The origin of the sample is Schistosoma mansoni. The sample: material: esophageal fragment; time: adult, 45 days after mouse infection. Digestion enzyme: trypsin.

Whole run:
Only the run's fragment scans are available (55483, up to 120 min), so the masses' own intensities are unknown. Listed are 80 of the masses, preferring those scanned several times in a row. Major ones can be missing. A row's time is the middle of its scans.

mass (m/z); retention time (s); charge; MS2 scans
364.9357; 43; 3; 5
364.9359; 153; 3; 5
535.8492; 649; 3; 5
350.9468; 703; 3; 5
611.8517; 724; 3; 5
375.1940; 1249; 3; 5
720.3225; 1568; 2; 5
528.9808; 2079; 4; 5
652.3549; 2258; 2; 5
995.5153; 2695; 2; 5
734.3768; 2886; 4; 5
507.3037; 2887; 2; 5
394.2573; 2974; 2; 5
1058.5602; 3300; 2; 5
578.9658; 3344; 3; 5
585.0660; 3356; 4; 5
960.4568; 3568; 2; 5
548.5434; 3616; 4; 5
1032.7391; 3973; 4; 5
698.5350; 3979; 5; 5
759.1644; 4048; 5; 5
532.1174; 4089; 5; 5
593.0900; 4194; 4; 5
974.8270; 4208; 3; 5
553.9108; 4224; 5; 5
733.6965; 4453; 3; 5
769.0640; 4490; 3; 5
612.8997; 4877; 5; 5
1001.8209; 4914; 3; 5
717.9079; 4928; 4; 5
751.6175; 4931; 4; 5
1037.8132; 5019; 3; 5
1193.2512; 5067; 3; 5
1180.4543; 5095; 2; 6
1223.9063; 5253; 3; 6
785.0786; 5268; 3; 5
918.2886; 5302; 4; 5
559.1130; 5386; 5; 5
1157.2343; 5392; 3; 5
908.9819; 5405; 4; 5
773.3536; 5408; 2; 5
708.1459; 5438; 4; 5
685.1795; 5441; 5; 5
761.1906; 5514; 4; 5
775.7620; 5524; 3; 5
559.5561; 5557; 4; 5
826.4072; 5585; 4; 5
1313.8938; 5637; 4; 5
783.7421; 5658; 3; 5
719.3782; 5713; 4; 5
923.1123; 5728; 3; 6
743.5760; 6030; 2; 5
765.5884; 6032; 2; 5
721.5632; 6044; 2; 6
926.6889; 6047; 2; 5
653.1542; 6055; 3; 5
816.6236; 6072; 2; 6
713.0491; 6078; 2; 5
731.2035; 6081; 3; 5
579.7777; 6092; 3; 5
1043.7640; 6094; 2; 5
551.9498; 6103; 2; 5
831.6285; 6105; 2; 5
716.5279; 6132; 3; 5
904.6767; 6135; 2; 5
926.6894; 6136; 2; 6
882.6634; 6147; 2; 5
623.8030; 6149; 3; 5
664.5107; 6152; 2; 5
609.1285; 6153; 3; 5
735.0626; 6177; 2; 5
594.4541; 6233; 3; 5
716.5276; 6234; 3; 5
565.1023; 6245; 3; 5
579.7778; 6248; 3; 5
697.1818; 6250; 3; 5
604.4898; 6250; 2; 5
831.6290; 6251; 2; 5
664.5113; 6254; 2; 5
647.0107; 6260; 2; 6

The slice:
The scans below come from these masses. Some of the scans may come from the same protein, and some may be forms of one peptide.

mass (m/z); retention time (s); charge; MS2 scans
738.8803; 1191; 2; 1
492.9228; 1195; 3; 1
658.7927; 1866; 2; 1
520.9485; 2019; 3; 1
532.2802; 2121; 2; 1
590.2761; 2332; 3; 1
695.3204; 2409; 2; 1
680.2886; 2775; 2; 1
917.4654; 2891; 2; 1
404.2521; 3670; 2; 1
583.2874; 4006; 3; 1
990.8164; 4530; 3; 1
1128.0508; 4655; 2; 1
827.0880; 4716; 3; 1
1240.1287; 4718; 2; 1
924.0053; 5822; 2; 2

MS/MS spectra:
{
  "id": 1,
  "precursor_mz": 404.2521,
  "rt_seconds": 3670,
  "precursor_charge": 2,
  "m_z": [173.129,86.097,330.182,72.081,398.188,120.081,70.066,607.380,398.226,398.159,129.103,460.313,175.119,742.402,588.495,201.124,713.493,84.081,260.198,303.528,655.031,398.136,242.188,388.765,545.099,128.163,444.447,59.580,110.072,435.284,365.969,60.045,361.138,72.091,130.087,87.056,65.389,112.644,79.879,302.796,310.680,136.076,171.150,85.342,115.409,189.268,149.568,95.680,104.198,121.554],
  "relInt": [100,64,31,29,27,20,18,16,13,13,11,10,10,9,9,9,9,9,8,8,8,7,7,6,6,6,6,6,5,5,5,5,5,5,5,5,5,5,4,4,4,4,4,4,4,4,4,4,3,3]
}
Assigned peaks: 260.198 [y2 +LK], 460.313 [y4 +SI], 607.380 [y5 +F], 201.124 [b2 +SL], 129.103 [y1-18], 130.087 [y1-17], 242.188 [y2-18], 330.182 [b3-18], 60.045 [a1], 173.129 [a2], 84.081 [K-17 immonium], 86.097 [L/I immonium], 120.081 [F immonium]
Candidate: SLFSILK
Certainty: 35%
Runners-up: another sequence or form [65%]

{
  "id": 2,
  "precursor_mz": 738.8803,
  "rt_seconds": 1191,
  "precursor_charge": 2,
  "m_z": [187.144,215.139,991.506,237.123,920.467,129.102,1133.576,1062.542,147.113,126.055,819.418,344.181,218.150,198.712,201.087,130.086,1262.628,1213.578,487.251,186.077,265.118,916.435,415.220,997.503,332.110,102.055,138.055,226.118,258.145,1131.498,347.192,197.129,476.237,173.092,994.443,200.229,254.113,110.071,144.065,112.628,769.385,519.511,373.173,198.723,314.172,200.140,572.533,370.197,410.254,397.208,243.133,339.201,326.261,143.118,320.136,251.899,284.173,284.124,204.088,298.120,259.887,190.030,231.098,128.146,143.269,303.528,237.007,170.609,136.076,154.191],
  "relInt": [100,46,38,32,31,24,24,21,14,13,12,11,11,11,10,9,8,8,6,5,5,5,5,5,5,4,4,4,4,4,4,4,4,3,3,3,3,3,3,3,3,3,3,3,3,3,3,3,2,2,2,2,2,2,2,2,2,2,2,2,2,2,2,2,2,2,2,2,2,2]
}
Assigned peaks: 147.113 [y1 +K], 218.150 [y2 +A], 347.192 [y3 +E], 476.237 [y4 +E], 819.418 [y7 +TNK], 920.467 [y8 +T], 991.506 [y9 +A], 1062.542 [y10 +A], 1133.576 [y11 +A], 1262.628 [y12 +E], 215.139 [b2 +TL], 344.181 [b3 +E], 415.220 [b4 +A], 129.102 [y1-18], 130.086 [y1-17], 200.140 [y2-18], 487.251 [y9-18^2], 197.129 [b2-18], 397.208 [b4-18], 187.144 [a2], 173.092 [internal AT], 201.087 [internal EA], 243.133 [internal LE], 258.145 [internal KE], 314.172 [internal LEA], 102.055 [E immonium]
Candidate: TLEAAATTNKEEAK
Certainty: 99%
Runners-up: none in contention
Looks chimeric with: TYESLDREHAEK, charge 2, m/z 739.35; its peaks: 265.118 [b2], 994.443 [b8], 997.503 [y8], 1131.498 [b9], 1213.578 [y10]

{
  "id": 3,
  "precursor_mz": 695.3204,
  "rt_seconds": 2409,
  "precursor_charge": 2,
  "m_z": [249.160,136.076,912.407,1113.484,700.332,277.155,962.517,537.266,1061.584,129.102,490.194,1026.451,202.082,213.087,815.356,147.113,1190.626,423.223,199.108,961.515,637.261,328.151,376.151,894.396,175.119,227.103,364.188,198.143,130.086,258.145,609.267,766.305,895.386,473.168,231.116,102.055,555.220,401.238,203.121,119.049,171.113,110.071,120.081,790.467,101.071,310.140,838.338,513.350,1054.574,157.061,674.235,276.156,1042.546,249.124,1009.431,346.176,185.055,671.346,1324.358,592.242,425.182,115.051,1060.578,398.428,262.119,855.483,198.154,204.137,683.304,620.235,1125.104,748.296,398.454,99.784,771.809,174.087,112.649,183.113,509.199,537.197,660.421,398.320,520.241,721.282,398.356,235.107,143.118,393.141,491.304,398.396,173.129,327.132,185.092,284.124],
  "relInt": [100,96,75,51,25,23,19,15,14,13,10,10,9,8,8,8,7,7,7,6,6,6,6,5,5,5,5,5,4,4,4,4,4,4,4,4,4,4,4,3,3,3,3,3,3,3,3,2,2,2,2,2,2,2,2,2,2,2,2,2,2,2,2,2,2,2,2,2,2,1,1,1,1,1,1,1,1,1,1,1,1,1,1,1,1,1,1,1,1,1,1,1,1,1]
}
Assigned peaks: 147.113 [y1 +K], 276.156 [y2 +E], 423.223 [y3 +F], 537.266 [y4 +N], 700.332 [y5 +Y], 815.356 [y6 +D], 912.407 [y7 +P], 1026.451 [y8 +N], 1113.484 [y9 +S], 277.155 [b2 +YI], 364.188 [b3 +S], 129.102 [y1-18], 130.086 [y1-17], 258.145 [y2-18], 520.241 [y4-17], 683.304 [y5-17], 894.396 [y7-18], 895.386 [y7-17], 1009.431 [y8-17], 346.176 [b3-18], 249.160 [a2], 174.087 [internal SN-28], 185.092 [internal PD-28], 202.082 [internal SN], 213.087 [internal PD], 262.119 [internal NF], 327.132 [internal NPD], 376.151 [internal PDY], 393.141 [internal DYN], 425.182 [internal YNF], 490.194 [internal NPDY], 637.261 [internal PDYNF], 766.305 [internal PDYNFE], 102.055 [E immonium], 120.081 [F immonium], 136.076 [Y immonium]
Candidate: YISNPDYNFEK
Certainty: 99%
Runners-up: none in contention

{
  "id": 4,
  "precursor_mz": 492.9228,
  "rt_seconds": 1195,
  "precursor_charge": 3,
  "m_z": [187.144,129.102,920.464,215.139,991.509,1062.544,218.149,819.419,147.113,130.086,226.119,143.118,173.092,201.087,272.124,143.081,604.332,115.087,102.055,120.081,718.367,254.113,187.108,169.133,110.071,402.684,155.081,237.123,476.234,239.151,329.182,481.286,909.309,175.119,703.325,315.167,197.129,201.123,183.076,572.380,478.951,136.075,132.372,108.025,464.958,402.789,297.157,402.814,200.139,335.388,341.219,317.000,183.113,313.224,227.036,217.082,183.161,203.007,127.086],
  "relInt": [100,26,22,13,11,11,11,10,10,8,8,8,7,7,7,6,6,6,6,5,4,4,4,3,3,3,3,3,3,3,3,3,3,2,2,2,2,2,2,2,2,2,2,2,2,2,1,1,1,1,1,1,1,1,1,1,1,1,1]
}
The same neutral mass as scan 2, in a different charge state and at about the same time. The peaks in common include that scan's b2, y1, y2, y4, y7, y8, y9 and y10.
Assigned peaks: 147.113 [y1 +K], 218.149 [y2 +A], 476.234 [y4 +EE], 604.332 [y5 +K], 718.367 [y6 +N], 819.419 [y7 +T], 920.464 [y8 +T], 991.509 [y9 +A], 1062.544 [y10 +A], 215.139 [b2 +TL], 129.102 [y1-18], 130.086 [y1-17], 200.139 [y2-18], 201.123 [y2-17], 329.182 [y3-18], 197.129 [b2-18], 187.144 [a2], 115.087 [internal AA-28], 143.081 [internal AA], 155.081 [internal AT-18], 173.092 [internal AT], 183.076 [internal EA-18], 201.087 [internal EA], 254.113 [internal EAA-18], 272.124 [internal EAA], 315.167 [internal AAAT], 102.055 [E immonium]
Candidate: TLEAAATTNKEEAK
Certainty: 99%
Runners-up: none in contention

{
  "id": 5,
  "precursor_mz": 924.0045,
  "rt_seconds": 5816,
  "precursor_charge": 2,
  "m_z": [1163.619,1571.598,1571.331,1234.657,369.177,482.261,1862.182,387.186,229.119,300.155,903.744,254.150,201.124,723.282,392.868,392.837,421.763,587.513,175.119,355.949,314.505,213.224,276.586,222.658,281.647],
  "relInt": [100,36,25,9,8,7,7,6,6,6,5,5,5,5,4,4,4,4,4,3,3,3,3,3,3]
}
Assigned peaks: 175.119 [y1 +R], 1163.619 [y11], 1234.657 [y12 +A], 229.119 [b2 +DI], 300.155 [b3 +A], 387.186 [b4 +S], 369.177 [b4-18], 482.261 [b5-18], 201.124 [a2]
Candidate: DIASILAPFFAEGGLVAR
Certainty: 90%
Runners-up: none in contention

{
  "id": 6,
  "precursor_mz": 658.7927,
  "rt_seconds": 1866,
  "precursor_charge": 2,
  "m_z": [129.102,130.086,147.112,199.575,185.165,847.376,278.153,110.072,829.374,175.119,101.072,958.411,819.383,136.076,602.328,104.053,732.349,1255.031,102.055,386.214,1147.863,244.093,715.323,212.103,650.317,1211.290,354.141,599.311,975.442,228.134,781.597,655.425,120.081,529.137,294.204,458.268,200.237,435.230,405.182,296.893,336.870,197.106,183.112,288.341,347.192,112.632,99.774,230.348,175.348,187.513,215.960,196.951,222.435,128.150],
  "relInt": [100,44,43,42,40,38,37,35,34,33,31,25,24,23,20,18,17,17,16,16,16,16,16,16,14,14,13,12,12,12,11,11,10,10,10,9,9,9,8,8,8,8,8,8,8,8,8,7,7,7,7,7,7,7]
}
Assigned peaks: 147.112 [y1 +K], 347.192 [y3 +AE], 732.349 [y6 +QQE], 847.376 [y7 +D], 975.442 [y8 +Q], 129.102 [y1-18], 130.086 [y1-17], 715.323 [y6-17], 829.374 [y7-18], 958.411 [y8-17], 101.072 [Q immonium], 102.055 [E immonium], 104.053 [M immonium]
Candidate: [Gln->pyro-Glu]-QMVQDQQEAEK
Certainty: 99%
Runners-up: none in contention

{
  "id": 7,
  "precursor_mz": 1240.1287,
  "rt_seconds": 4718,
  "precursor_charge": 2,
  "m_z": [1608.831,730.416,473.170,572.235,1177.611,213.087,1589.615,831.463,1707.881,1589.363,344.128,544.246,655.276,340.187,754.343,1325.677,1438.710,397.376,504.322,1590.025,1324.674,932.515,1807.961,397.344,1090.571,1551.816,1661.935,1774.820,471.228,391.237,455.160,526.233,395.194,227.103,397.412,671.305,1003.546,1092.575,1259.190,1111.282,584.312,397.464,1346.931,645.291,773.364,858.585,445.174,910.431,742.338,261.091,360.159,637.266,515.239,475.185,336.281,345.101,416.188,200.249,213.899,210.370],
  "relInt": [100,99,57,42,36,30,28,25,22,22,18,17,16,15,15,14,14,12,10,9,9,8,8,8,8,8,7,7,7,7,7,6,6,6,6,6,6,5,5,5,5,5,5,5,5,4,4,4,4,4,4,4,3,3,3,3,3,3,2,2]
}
Assigned peaks: 391.237 [y3 +MLK], 504.322 [y4 +L], 730.416 [y6 +PE], 831.463 [y7 +T], 932.515 [y8 +T], 1003.546 [y9 +A], 1090.571 [y10 +S], 1177.611 [y11 +S], 1324.674 [y12 +F], 1438.710 [y13 +N], 1551.816 [y14 +L], 1608.831 [y15 +G], 1707.881 [y16 +V], 544.246 [b5], 395.194 [b4-18], 526.233 [b5-18], 655.276 [b6-18], 754.343 [b7-18], 910.431 [b9-18], 213.087 [internal PD], 227.103 [internal PE], 261.091 [internal ME], 340.187 [internal PEL], 344.128 [internal PDM], 360.159 [internal MEV], 471.228 [internal PELM], 473.170 [internal PDME], 475.185 [internal DMEV], 572.235 [internal PDMEV], 584.312 [internal PELML], 671.305 [internal PDMEVV], 1325.677 [y12 iso1]
Candidate: SLPDMEVVGLNFSSATTPELMLK
Certainty: 99%
Runners-up: none in contention

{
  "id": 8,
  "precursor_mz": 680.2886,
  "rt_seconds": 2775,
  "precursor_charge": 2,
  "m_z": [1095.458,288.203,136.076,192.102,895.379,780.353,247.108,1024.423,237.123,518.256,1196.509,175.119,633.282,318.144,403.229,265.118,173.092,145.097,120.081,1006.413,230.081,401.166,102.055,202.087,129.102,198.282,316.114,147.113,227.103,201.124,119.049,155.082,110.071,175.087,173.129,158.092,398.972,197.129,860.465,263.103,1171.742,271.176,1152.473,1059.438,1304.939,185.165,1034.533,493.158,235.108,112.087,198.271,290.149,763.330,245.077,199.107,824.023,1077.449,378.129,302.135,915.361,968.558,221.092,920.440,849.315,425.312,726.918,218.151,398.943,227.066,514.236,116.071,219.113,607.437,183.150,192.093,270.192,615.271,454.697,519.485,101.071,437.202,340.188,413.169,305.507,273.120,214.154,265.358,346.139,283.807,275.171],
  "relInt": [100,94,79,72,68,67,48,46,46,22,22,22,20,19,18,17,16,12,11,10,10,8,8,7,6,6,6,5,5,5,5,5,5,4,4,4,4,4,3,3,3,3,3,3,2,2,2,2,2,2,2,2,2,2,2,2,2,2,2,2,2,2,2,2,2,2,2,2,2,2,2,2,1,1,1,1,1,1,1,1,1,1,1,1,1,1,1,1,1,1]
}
Assigned peaks: 175.119 [y1 +R], 288.203 [y2 +L], 403.229 [y3 +D], 518.256 [y4 +D], 633.282 [y5 +D], 780.353 [y6 +F], 895.379 [y7 +D], 1024.423 [y8 +E], 1095.458 [y9 +A], 1196.509 [y10 +T], 265.118 [b2 +YT], 158.092 [y1-17], 270.192 [y2-18], 271.176 [y2-17], 615.271 [y5-18], 763.330 [y6-17], 1006.413 [y8-18], 1077.449 [y9-18], 247.108 [b2-18], 318.144 [b3-18], 237.123 [a2], 145.097 [internal TA-28], 155.082 [internal TA-18], 173.092 [internal TA], 227.066 [internal ED-18], 235.108 [internal DF-28], 245.077 [internal ED], 263.103 [internal DF], 302.135 [internal TAE], 316.114 [internal AED], 378.129 [internal DFD], 493.158 [internal DFDD], 102.055 [E immonium], 112.087 [R-17 immonium], 120.081 [F immonium], 136.076 [Y immonium]
Candidate: YTAEDFDDDLR
Certainty: 99%
Runners-up: none in contention

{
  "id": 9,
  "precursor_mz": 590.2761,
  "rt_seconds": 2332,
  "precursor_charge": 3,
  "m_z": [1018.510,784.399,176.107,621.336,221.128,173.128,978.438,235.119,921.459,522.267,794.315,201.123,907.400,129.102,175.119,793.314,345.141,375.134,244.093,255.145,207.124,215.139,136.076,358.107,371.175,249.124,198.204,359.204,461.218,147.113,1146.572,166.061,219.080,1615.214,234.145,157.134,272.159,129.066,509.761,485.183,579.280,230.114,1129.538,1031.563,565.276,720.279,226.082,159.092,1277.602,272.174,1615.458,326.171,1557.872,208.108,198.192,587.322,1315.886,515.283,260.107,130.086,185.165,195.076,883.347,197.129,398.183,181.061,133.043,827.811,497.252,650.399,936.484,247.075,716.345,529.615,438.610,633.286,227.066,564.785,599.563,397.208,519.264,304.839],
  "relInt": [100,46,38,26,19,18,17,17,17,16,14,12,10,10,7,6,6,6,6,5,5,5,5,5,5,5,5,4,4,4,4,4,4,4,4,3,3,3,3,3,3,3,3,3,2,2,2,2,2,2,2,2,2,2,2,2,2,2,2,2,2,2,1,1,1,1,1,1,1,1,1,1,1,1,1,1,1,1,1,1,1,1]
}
Assigned peaks: 175.119 [y1 +R], 272.174 [y2 +P], 359.204 [y3 +S], 522.267 [y4 +Y], 621.336 [y5 +V], 784.399 [y6 +Y], 921.459 [y7 +H], 1018.510 [y8 +P], 509.761 [y8^2], 1146.572 [y9 +Q], 1277.602 [y10 +M], 249.124 [b2 +FT], 255.145 [y2-17], 1129.538 [y9-17], 564.785 [y9-18^2], 565.276 [y9-17^2], 221.128 [a2], 207.124 [internal PH-28], 219.080 [internal DM-28], 230.114 [internal TQ], 235.119 [internal PH], 244.093 [internal QD], 247.075 [internal DM], 260.107 [internal MQ], 345.141 [internal TQD], 375.134 [internal QDM], 398.183 [internal PHY], 497.252 [internal PHYV], 136.076 [Y immonium]
Candidate: FTQDMQPHYVYSPR
Certainty: 99%
Runners-up: none in contention

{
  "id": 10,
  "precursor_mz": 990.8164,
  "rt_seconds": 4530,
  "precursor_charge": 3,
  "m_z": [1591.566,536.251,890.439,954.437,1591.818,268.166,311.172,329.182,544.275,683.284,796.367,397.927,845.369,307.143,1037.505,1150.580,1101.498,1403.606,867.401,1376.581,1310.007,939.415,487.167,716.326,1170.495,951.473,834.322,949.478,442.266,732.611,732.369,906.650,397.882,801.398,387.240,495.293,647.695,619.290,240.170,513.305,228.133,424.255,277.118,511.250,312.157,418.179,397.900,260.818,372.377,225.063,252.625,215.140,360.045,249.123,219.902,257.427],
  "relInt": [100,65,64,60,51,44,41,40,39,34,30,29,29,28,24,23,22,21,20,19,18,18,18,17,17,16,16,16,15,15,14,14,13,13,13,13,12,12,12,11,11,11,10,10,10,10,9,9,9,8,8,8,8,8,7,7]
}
Assigned peaks: 307.143 [y2 +C[Carbamidomethyl]K], 536.251 [y4 +TQ], 683.284 [y5 +M[Oxidation]], 796.367 [y6 +L], 867.401 [y7 +A], 954.437 [y8 +S], 1101.498 [y9 +F], 228.133 [b2 +IN], 329.182 [b3 +T], 442.266 [b4 +L], 418.179 [y3-17], 619.290 [y5-64], 732.369 [y6-64], 890.439 [y8-64], 1037.505 [y9-64], 311.172 [b3-18], 312.157 [b3-17], 424.255 [b4-18], 268.166 [internal PGL], 544.275 [internal PGLFE]
Candidate: INTLLANGEVPGLFEGDEFSALM[Oxidation]TQC[Carbamidomethyl]K
Certainty: 90%
Runners-up: none in contention

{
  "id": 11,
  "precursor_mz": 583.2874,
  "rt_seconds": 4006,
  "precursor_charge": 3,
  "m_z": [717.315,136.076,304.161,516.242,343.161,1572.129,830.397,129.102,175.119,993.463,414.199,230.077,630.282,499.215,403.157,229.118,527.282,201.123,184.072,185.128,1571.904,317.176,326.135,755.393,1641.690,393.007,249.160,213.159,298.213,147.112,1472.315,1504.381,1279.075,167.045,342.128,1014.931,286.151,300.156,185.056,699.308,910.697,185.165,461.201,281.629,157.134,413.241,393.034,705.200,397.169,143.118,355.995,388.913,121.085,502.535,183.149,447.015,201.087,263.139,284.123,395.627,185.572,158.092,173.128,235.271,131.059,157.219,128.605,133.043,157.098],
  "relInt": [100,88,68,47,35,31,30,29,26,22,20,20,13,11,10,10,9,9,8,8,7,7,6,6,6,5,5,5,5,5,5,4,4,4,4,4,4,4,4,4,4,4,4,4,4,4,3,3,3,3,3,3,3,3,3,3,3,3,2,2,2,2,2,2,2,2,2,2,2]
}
Assigned peaks: 175.119 [y1 +R], 304.161 [y2 +E], 516.242 [y4 +PD], 630.282 [y5 +N], 717.315 [y6 +S], 830.397 [y7 +L], 993.463 [y8 +Y], 230.077 [b2 +ND], 343.161 [b3 +L], 414.199 [b4 +A], 527.282 [b5 +L], 755.393 [b7 +VE], 158.092 [y1-17], 286.151 [y2-18], 499.215 [y4-17], 699.308 [y6-18], 326.135 [b3-17], 397.169 [b4-17], 157.134 [internal LA-28], 173.128 [internal LS-28], 185.128 [internal LA], 185.165 [internal LV-28], 201.123 [internal LS], 213.159 [internal LV], 229.118 [internal DL], 298.213 [internal LAL], 300.156 [internal DLA], 342.128 [internal PDE], 413.241 [internal DLAL], 136.076 [Y immonium]
Candidate: NDLALVEYLSNPDER
Certainty: 99%
Runners-up: none in contention

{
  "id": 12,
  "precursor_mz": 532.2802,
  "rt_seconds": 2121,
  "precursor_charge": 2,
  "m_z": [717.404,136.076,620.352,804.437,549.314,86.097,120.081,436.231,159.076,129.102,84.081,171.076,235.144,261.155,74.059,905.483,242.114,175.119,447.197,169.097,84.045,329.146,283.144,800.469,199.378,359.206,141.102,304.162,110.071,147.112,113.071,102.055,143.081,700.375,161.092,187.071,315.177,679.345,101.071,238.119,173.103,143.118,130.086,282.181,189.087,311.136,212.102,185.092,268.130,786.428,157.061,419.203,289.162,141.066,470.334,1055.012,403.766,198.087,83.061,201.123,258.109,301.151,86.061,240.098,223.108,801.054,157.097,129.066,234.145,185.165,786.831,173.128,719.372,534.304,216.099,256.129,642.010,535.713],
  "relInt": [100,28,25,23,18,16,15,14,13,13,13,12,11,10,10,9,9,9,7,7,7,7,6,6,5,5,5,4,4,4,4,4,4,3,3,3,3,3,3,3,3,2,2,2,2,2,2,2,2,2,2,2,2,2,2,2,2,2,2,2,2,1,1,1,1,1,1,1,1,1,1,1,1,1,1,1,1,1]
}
Assigned peaks: 175.119 [y1 +R], 289.162 [y2 +N], 436.231 [y3 +F], 549.314 [y4 +L], 620.352 [y5 +A], 717.404 [y6 +P], 359.206 [y6^2], 804.437 [y7 +S], 905.483 [y8 +T], 159.076 [b2 +AS], 419.203 [y3-17], 700.375 [y6-17], 786.428 [y7-18], 141.066 [b2-18], 242.114 [b3-18], 329.146 [b4-18], 141.102 [internal PA-28], 157.097 [internal SP-28], 161.092 [internal ST-28], 169.097 [internal PA], 171.076 [internal ST-18], 185.092 [internal SP], 189.087 [internal ST], 238.119 [internal SPA-18], 256.129 [internal SPA], 282.181 [internal PAL], 74.059 [T immonium], 86.097 [L/I immonium], 120.081 [F immonium]
Candidate: ASTSPALFNR
Certainty: 99%
Runners-up: none in contention

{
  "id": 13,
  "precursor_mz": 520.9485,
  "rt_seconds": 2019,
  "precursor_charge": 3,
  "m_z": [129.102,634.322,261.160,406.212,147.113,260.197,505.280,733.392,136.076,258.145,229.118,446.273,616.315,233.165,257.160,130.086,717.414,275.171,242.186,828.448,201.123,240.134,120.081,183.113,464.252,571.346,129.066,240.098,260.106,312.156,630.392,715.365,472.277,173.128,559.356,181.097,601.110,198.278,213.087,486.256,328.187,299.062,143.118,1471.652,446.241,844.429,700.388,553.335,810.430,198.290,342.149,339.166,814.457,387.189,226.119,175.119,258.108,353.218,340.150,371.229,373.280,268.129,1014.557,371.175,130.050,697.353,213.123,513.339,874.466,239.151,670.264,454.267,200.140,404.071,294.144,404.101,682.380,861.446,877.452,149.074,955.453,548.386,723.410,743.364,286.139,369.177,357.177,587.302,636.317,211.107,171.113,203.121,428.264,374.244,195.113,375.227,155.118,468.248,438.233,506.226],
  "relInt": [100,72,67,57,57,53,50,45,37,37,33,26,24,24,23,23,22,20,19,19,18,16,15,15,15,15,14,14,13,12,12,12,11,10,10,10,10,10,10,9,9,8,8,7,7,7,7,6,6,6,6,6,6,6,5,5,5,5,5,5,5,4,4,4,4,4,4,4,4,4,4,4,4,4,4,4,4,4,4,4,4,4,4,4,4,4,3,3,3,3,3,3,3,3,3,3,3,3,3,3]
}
Assigned peaks: 147.113 [y1 +K], 275.171 [y2 +Q], 406.212 [y3 +M], 505.280 [y4 +V], 634.322 [y5 +E], 733.392 [y6 +V], 861.446 [y7 +Q], 242.186 [b2 +IK], 371.229 [b3 +E], 472.277 [b4 +T], 571.346 [b5 +V], 700.388 [b6 +E], 828.448 [b7 +Q], 129.102 [y1-18], 130.086 [y1-17], 257.160 [y2-18], 258.145 [y2-17], 616.315 [y5-18], 844.429 [y7-17], 715.365 [y12-18^2], 353.218 [b3-18], 454.267 [b4-18], 553.335 [b5-18], 682.380 [b6-18], 810.430 [b7-18], 328.187 [internal VEV], 339.166 [internal VEQ-18], 357.177 [internal VEQ]
Candidate: IKETVEQVEVMQK
Certainty: 99%
Runners-up: none in contention
Looks chimeric with: KAYTPQENALATVR, charge 3, m/z 521.28; its peaks: 175.119 [y1], 200.140 [b2], 446.273 [y4], 464.252 [b4], 559.356 [y5], 630.392 [y6]

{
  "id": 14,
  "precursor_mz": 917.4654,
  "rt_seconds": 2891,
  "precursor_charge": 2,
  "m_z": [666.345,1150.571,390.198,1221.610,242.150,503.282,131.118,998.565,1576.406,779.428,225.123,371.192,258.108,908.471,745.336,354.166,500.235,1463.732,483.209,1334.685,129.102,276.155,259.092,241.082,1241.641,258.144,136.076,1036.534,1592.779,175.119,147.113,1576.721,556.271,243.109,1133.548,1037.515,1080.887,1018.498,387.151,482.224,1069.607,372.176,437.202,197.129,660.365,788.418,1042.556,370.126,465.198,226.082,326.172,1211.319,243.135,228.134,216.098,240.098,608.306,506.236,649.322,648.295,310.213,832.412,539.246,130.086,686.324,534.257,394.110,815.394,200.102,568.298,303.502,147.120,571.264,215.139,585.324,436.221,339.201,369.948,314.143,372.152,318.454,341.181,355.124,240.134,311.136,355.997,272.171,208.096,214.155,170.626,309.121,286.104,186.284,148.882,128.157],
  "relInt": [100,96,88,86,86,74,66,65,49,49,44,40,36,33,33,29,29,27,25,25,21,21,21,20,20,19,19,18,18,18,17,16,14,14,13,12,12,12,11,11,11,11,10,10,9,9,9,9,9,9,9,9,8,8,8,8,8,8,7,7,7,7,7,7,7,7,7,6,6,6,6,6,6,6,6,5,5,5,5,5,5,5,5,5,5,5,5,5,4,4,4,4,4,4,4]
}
Assigned peaks: 147.113 [y1 +K], 276.155 [y2 +E], 390.198 [y3 +N], 503.282 [y4 +I], 666.345 [y5 +Y], 779.428 [y6 +L], 908.471 [y7 +E], 1036.534 [y8 +Q], 1150.571 [y9 +N], 1221.610 [y10 +A], 1334.685 [y11 +L], 1463.732 [y12 +E], 1592.779 [y13 +E], 242.150 [b2 +LQ], 371.192 [b3 +E], 500.235 [b4 +E], 129.102 [y1-18], 130.086 [y1-17], 258.144 [y2-18], 649.322 [y5-17], 1133.548 [y9-17], 225.123 [b2-17], 354.166 [b3-17], 482.224 [b4-18], 483.209 [b4-17], 214.155 [a2], 215.139 [internal EL-28], 228.134 [internal IN], 240.098 [internal QE-18], 241.082 [internal EE-18], 243.109 [internal NQ], 243.135 [internal EL], 258.108 [internal QE], 259.092 [internal EE], 314.143 [internal ANQ], 372.152 [internal NQE], 372.176 [internal EEL], 387.151 [internal QEE], 534.257 [internal QELY], 136.076 [Y immonium]
Candidate: LQEELANQELYINEK
Certainty: 99%
Runners-up: none in contention

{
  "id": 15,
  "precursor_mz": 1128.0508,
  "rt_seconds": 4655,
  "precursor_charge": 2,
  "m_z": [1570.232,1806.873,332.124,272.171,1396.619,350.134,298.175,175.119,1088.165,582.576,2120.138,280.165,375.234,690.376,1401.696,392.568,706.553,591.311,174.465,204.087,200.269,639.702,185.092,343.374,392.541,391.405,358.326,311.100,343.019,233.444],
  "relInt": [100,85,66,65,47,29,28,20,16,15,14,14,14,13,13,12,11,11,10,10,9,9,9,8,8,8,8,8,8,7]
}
Assigned peaks: 175.119 [y1 +R], 375.234 [y3 +SI], 591.311 [y5 +TD], 690.376 [y6 +V], 1396.619 [y12], 1806.873 [y16], 350.134 [b3 +DSF], 332.124 [b3-18], 185.092 [internal PS], 280.165 [internal PSI-18], 298.175 [internal PSI]
Candidate: DSFVPSIINFNTDDVTDSIR
Certainty: 90%
Runners-up: none in contention

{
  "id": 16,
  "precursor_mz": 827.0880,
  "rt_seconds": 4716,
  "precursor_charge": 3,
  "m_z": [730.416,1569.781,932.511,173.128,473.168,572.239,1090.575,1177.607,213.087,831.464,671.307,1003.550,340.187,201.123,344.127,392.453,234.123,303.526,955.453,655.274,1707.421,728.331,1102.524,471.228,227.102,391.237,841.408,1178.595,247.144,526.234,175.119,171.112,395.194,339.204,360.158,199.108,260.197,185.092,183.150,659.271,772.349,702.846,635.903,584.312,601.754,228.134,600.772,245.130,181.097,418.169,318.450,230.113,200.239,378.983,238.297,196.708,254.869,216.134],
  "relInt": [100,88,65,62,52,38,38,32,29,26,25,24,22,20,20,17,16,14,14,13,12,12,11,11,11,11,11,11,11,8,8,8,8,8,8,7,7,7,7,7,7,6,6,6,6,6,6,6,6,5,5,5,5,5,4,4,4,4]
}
The same neutral mass as scan 7, in a different charge state and at about the same time. Shared peaks include that scan's y3, y6, y7, y8, y9, y10 and y11.
Assigned peaks: 260.197 [y2 +LK], 391.237 [y3 +M], 730.416 [y6 +PEL], 831.464 [y7 +T], 932.511 [y8 +T], 1003.550 [y9 +A], 1090.575 [y10 +S], 1177.607 [y11 +S], 201.123 [b2 +SL], 772.349 [b7], 395.194 [b4-18], 526.234 [b5-18], 655.274 [b6-18], 173.128 [a2], 171.112 [internal GL], 181.097 [internal TP-18], 185.092 [internal PD-28], 199.108 [internal TP], 213.087 [internal PD], 227.102 [internal PE], 228.134 [internal LN], 245.130 [internal LM], 340.187 [internal PEL], 344.127 [internal PDM], 360.158 [internal MEV], 471.228 [internal PELM], 473.168 [internal PDME], 572.239 [internal PDMEV], 584.312 [internal PELML], 671.307 [internal PDMEVV]
Candidate: SLPDMEVVGLNFSSATTPELMLK
Certainty: 90%
Runners-up: none in contention

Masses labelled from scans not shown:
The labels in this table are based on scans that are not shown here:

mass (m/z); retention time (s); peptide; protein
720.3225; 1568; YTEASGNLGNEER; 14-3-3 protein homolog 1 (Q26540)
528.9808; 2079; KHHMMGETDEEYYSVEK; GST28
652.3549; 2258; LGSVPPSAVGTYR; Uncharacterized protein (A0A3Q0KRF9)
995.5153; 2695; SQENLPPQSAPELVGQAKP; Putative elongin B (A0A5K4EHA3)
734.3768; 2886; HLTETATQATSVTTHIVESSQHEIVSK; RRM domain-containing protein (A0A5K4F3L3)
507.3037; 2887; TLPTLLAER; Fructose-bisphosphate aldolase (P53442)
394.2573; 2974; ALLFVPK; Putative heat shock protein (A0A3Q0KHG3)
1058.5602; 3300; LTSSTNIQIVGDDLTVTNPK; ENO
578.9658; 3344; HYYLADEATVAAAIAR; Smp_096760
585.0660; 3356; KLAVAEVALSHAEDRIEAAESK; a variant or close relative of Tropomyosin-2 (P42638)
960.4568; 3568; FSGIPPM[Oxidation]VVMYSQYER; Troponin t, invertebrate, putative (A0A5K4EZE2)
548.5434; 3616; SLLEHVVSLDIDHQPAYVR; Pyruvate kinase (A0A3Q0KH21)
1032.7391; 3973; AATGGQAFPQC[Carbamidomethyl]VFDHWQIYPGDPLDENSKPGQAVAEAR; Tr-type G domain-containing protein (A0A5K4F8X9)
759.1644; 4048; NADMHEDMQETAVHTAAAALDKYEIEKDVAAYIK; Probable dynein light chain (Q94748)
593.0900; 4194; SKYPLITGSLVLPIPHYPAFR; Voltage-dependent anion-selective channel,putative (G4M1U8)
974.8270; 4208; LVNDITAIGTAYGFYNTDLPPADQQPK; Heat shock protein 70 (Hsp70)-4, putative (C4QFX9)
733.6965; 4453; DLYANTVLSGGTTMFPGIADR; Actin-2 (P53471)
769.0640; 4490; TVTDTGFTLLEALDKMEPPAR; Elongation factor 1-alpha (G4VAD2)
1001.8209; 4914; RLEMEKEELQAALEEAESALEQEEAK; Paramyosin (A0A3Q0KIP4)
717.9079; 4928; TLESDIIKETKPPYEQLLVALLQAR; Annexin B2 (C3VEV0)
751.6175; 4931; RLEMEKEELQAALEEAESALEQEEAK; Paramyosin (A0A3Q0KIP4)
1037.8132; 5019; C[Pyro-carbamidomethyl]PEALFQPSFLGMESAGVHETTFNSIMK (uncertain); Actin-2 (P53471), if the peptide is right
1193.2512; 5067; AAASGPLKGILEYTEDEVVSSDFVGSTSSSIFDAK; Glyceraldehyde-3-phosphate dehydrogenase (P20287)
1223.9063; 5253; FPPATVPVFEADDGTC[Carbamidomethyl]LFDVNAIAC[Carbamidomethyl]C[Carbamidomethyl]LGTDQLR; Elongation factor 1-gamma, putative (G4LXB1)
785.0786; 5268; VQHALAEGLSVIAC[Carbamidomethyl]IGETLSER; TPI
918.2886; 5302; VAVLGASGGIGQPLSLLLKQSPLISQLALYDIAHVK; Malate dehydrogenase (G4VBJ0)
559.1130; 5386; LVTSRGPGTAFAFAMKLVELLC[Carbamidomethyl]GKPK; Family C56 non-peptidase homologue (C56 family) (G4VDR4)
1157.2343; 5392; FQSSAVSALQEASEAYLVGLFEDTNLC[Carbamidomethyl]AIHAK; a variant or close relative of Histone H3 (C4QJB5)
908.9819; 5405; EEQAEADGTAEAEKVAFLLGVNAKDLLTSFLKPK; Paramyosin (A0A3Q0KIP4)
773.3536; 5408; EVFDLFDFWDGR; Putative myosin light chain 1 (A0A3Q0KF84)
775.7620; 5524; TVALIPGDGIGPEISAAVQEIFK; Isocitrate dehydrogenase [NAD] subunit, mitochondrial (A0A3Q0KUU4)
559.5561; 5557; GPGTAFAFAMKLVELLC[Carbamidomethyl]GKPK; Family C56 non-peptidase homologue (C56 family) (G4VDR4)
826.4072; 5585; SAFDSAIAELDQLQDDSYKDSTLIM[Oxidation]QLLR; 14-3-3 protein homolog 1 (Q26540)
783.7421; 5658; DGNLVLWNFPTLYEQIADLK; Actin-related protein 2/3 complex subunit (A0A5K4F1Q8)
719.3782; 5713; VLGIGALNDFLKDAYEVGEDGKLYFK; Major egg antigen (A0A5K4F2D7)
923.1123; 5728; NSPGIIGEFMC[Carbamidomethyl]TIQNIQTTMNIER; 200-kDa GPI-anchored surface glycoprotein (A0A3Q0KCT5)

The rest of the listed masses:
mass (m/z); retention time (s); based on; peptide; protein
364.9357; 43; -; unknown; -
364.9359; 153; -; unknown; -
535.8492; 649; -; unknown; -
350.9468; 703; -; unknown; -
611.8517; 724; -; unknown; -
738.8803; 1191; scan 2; TLEAAATTNKEEAK; Dynein heavy chain, cytoplasmic (A0A3Q0KQP0)
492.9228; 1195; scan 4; TLEAAATTNKEEAK; Dynein heavy chain, cytoplasmic (A0A3Q0KQP0)
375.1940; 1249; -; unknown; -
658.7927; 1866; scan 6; [Gln->pyro-Glu]-QMVQDQQEAEK; Dynein heavy chain, cytoplasmic (A0A3Q0KQP0)
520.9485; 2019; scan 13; IKETVEQVEVMQK; Dynein heavy chain, cytoplasmic (A0A3Q0KQP0)
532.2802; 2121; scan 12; ASTSPALFNR; Dynein heavy chain, cytoplasmic (A0A3Q0KQP0)
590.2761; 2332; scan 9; FTQDMQPHYVYSPR; Dynein heavy chain, cytoplasmic (A0A3Q0KQP0)
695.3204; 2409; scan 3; YISNPDYNFEK; Dynein heavy chain, cytoplasmic (A0A3Q0KQP0)
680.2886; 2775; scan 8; YTAEDFDDDLR; Dynein heavy chain, cytoplasmic (A0A3Q0KQP0)
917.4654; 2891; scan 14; LQEELANQELYINEK; Dynein heavy chain, cytoplasmic (A0A3Q0KQP0)
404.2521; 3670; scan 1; SLFSILK (only a guess); Dynein heavy chain, cytoplasmic (A0A3Q0KQP0), if the peptide is right
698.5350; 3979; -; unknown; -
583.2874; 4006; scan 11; NDLALVEYLSNPDER; Dynein heavy chain, cytoplasmic (A0A3Q0KQP0)
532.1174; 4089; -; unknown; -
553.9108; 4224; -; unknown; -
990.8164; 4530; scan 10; INTLLANGEVPGLFEGDEFSALM[Oxidation]TQC[Carbamidomethyl]K; Dynein heavy chain, cytoplasmic (A0A3Q0KQP0)
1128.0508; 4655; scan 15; DSFVPSIINFNTDDVTDSIR; Dynein heavy chain, cytoplasmic (A0A3Q0KQP0)
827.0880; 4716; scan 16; SLPDMEVVGLNFSSATTPELMLK; Dynein heavy chain, cytoplasmic (A0A3Q0KQP0)
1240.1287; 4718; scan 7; SLPDMEVVGLNFSSATTPELMLK; Dynein heavy chain, cytoplasmic (A0A3Q0KQP0)
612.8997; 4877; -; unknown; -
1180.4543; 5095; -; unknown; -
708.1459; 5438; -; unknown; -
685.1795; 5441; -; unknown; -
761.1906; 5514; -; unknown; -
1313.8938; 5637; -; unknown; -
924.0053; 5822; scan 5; DIASILAPFFAEGGLVAR; Dynein heavy chain, cytoplasmic (A0A3Q0KQP0)
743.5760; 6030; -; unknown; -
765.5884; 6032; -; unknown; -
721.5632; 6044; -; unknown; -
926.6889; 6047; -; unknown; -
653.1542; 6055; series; probably a PEG-type polymer or detergent, one of a series with steps of C2H4O; -
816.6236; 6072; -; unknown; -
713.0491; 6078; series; probably a PEG-type polymer or detergent, one of a series with steps of C2H4O; -
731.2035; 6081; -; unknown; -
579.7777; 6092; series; probably a PEG-type polymer or detergent, one of a series with steps of C2H4O; -
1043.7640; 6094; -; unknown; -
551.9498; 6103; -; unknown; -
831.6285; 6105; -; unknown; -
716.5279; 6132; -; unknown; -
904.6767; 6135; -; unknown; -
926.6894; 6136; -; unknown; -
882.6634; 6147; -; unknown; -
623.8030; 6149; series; probably a PEG-type polymer or detergent, one of a series with steps of C2H4O; -
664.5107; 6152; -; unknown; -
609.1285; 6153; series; probably a PEG-type polymer or detergent, one of a series with steps of C2H4O; -
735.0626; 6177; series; probably a PEG-type polymer or detergent, one of a series with steps of C2H4O; -
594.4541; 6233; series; probably a PEG-type polymer or detergent, one of a series with steps of C2H4O; -
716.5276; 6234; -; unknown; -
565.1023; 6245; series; probably a PEG-type polymer or detergent, one of a series with steps of C2H4O; -
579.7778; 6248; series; probably a PEG-type polymer or detergent, one of a series with steps of C2H4O; -
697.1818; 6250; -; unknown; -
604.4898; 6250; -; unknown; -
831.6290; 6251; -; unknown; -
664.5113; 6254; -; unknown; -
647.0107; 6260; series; probably a PEG-type polymer or detergent, one of a series with steps of C2H4O; -

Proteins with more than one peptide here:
- Scans 2, 3, 4, 5, 6, 7, 8, 9, 10, 11, 12, 13, 14, 15 and 16: 13 peptides of Dynein heavy chain, cytoplasmic (A0A3Q0KQP0). These scans cover residues 2491-2508, 2683-2705, 2856-2869, 3039-3049, 3080-3106, 3151-3160, 3281-3293, 3315-3325, 3333-3347, 3418-3437, 3444-3454, 3491-3504 and 3640-3654 of its 4769 residues. Scan 1 may belong here too.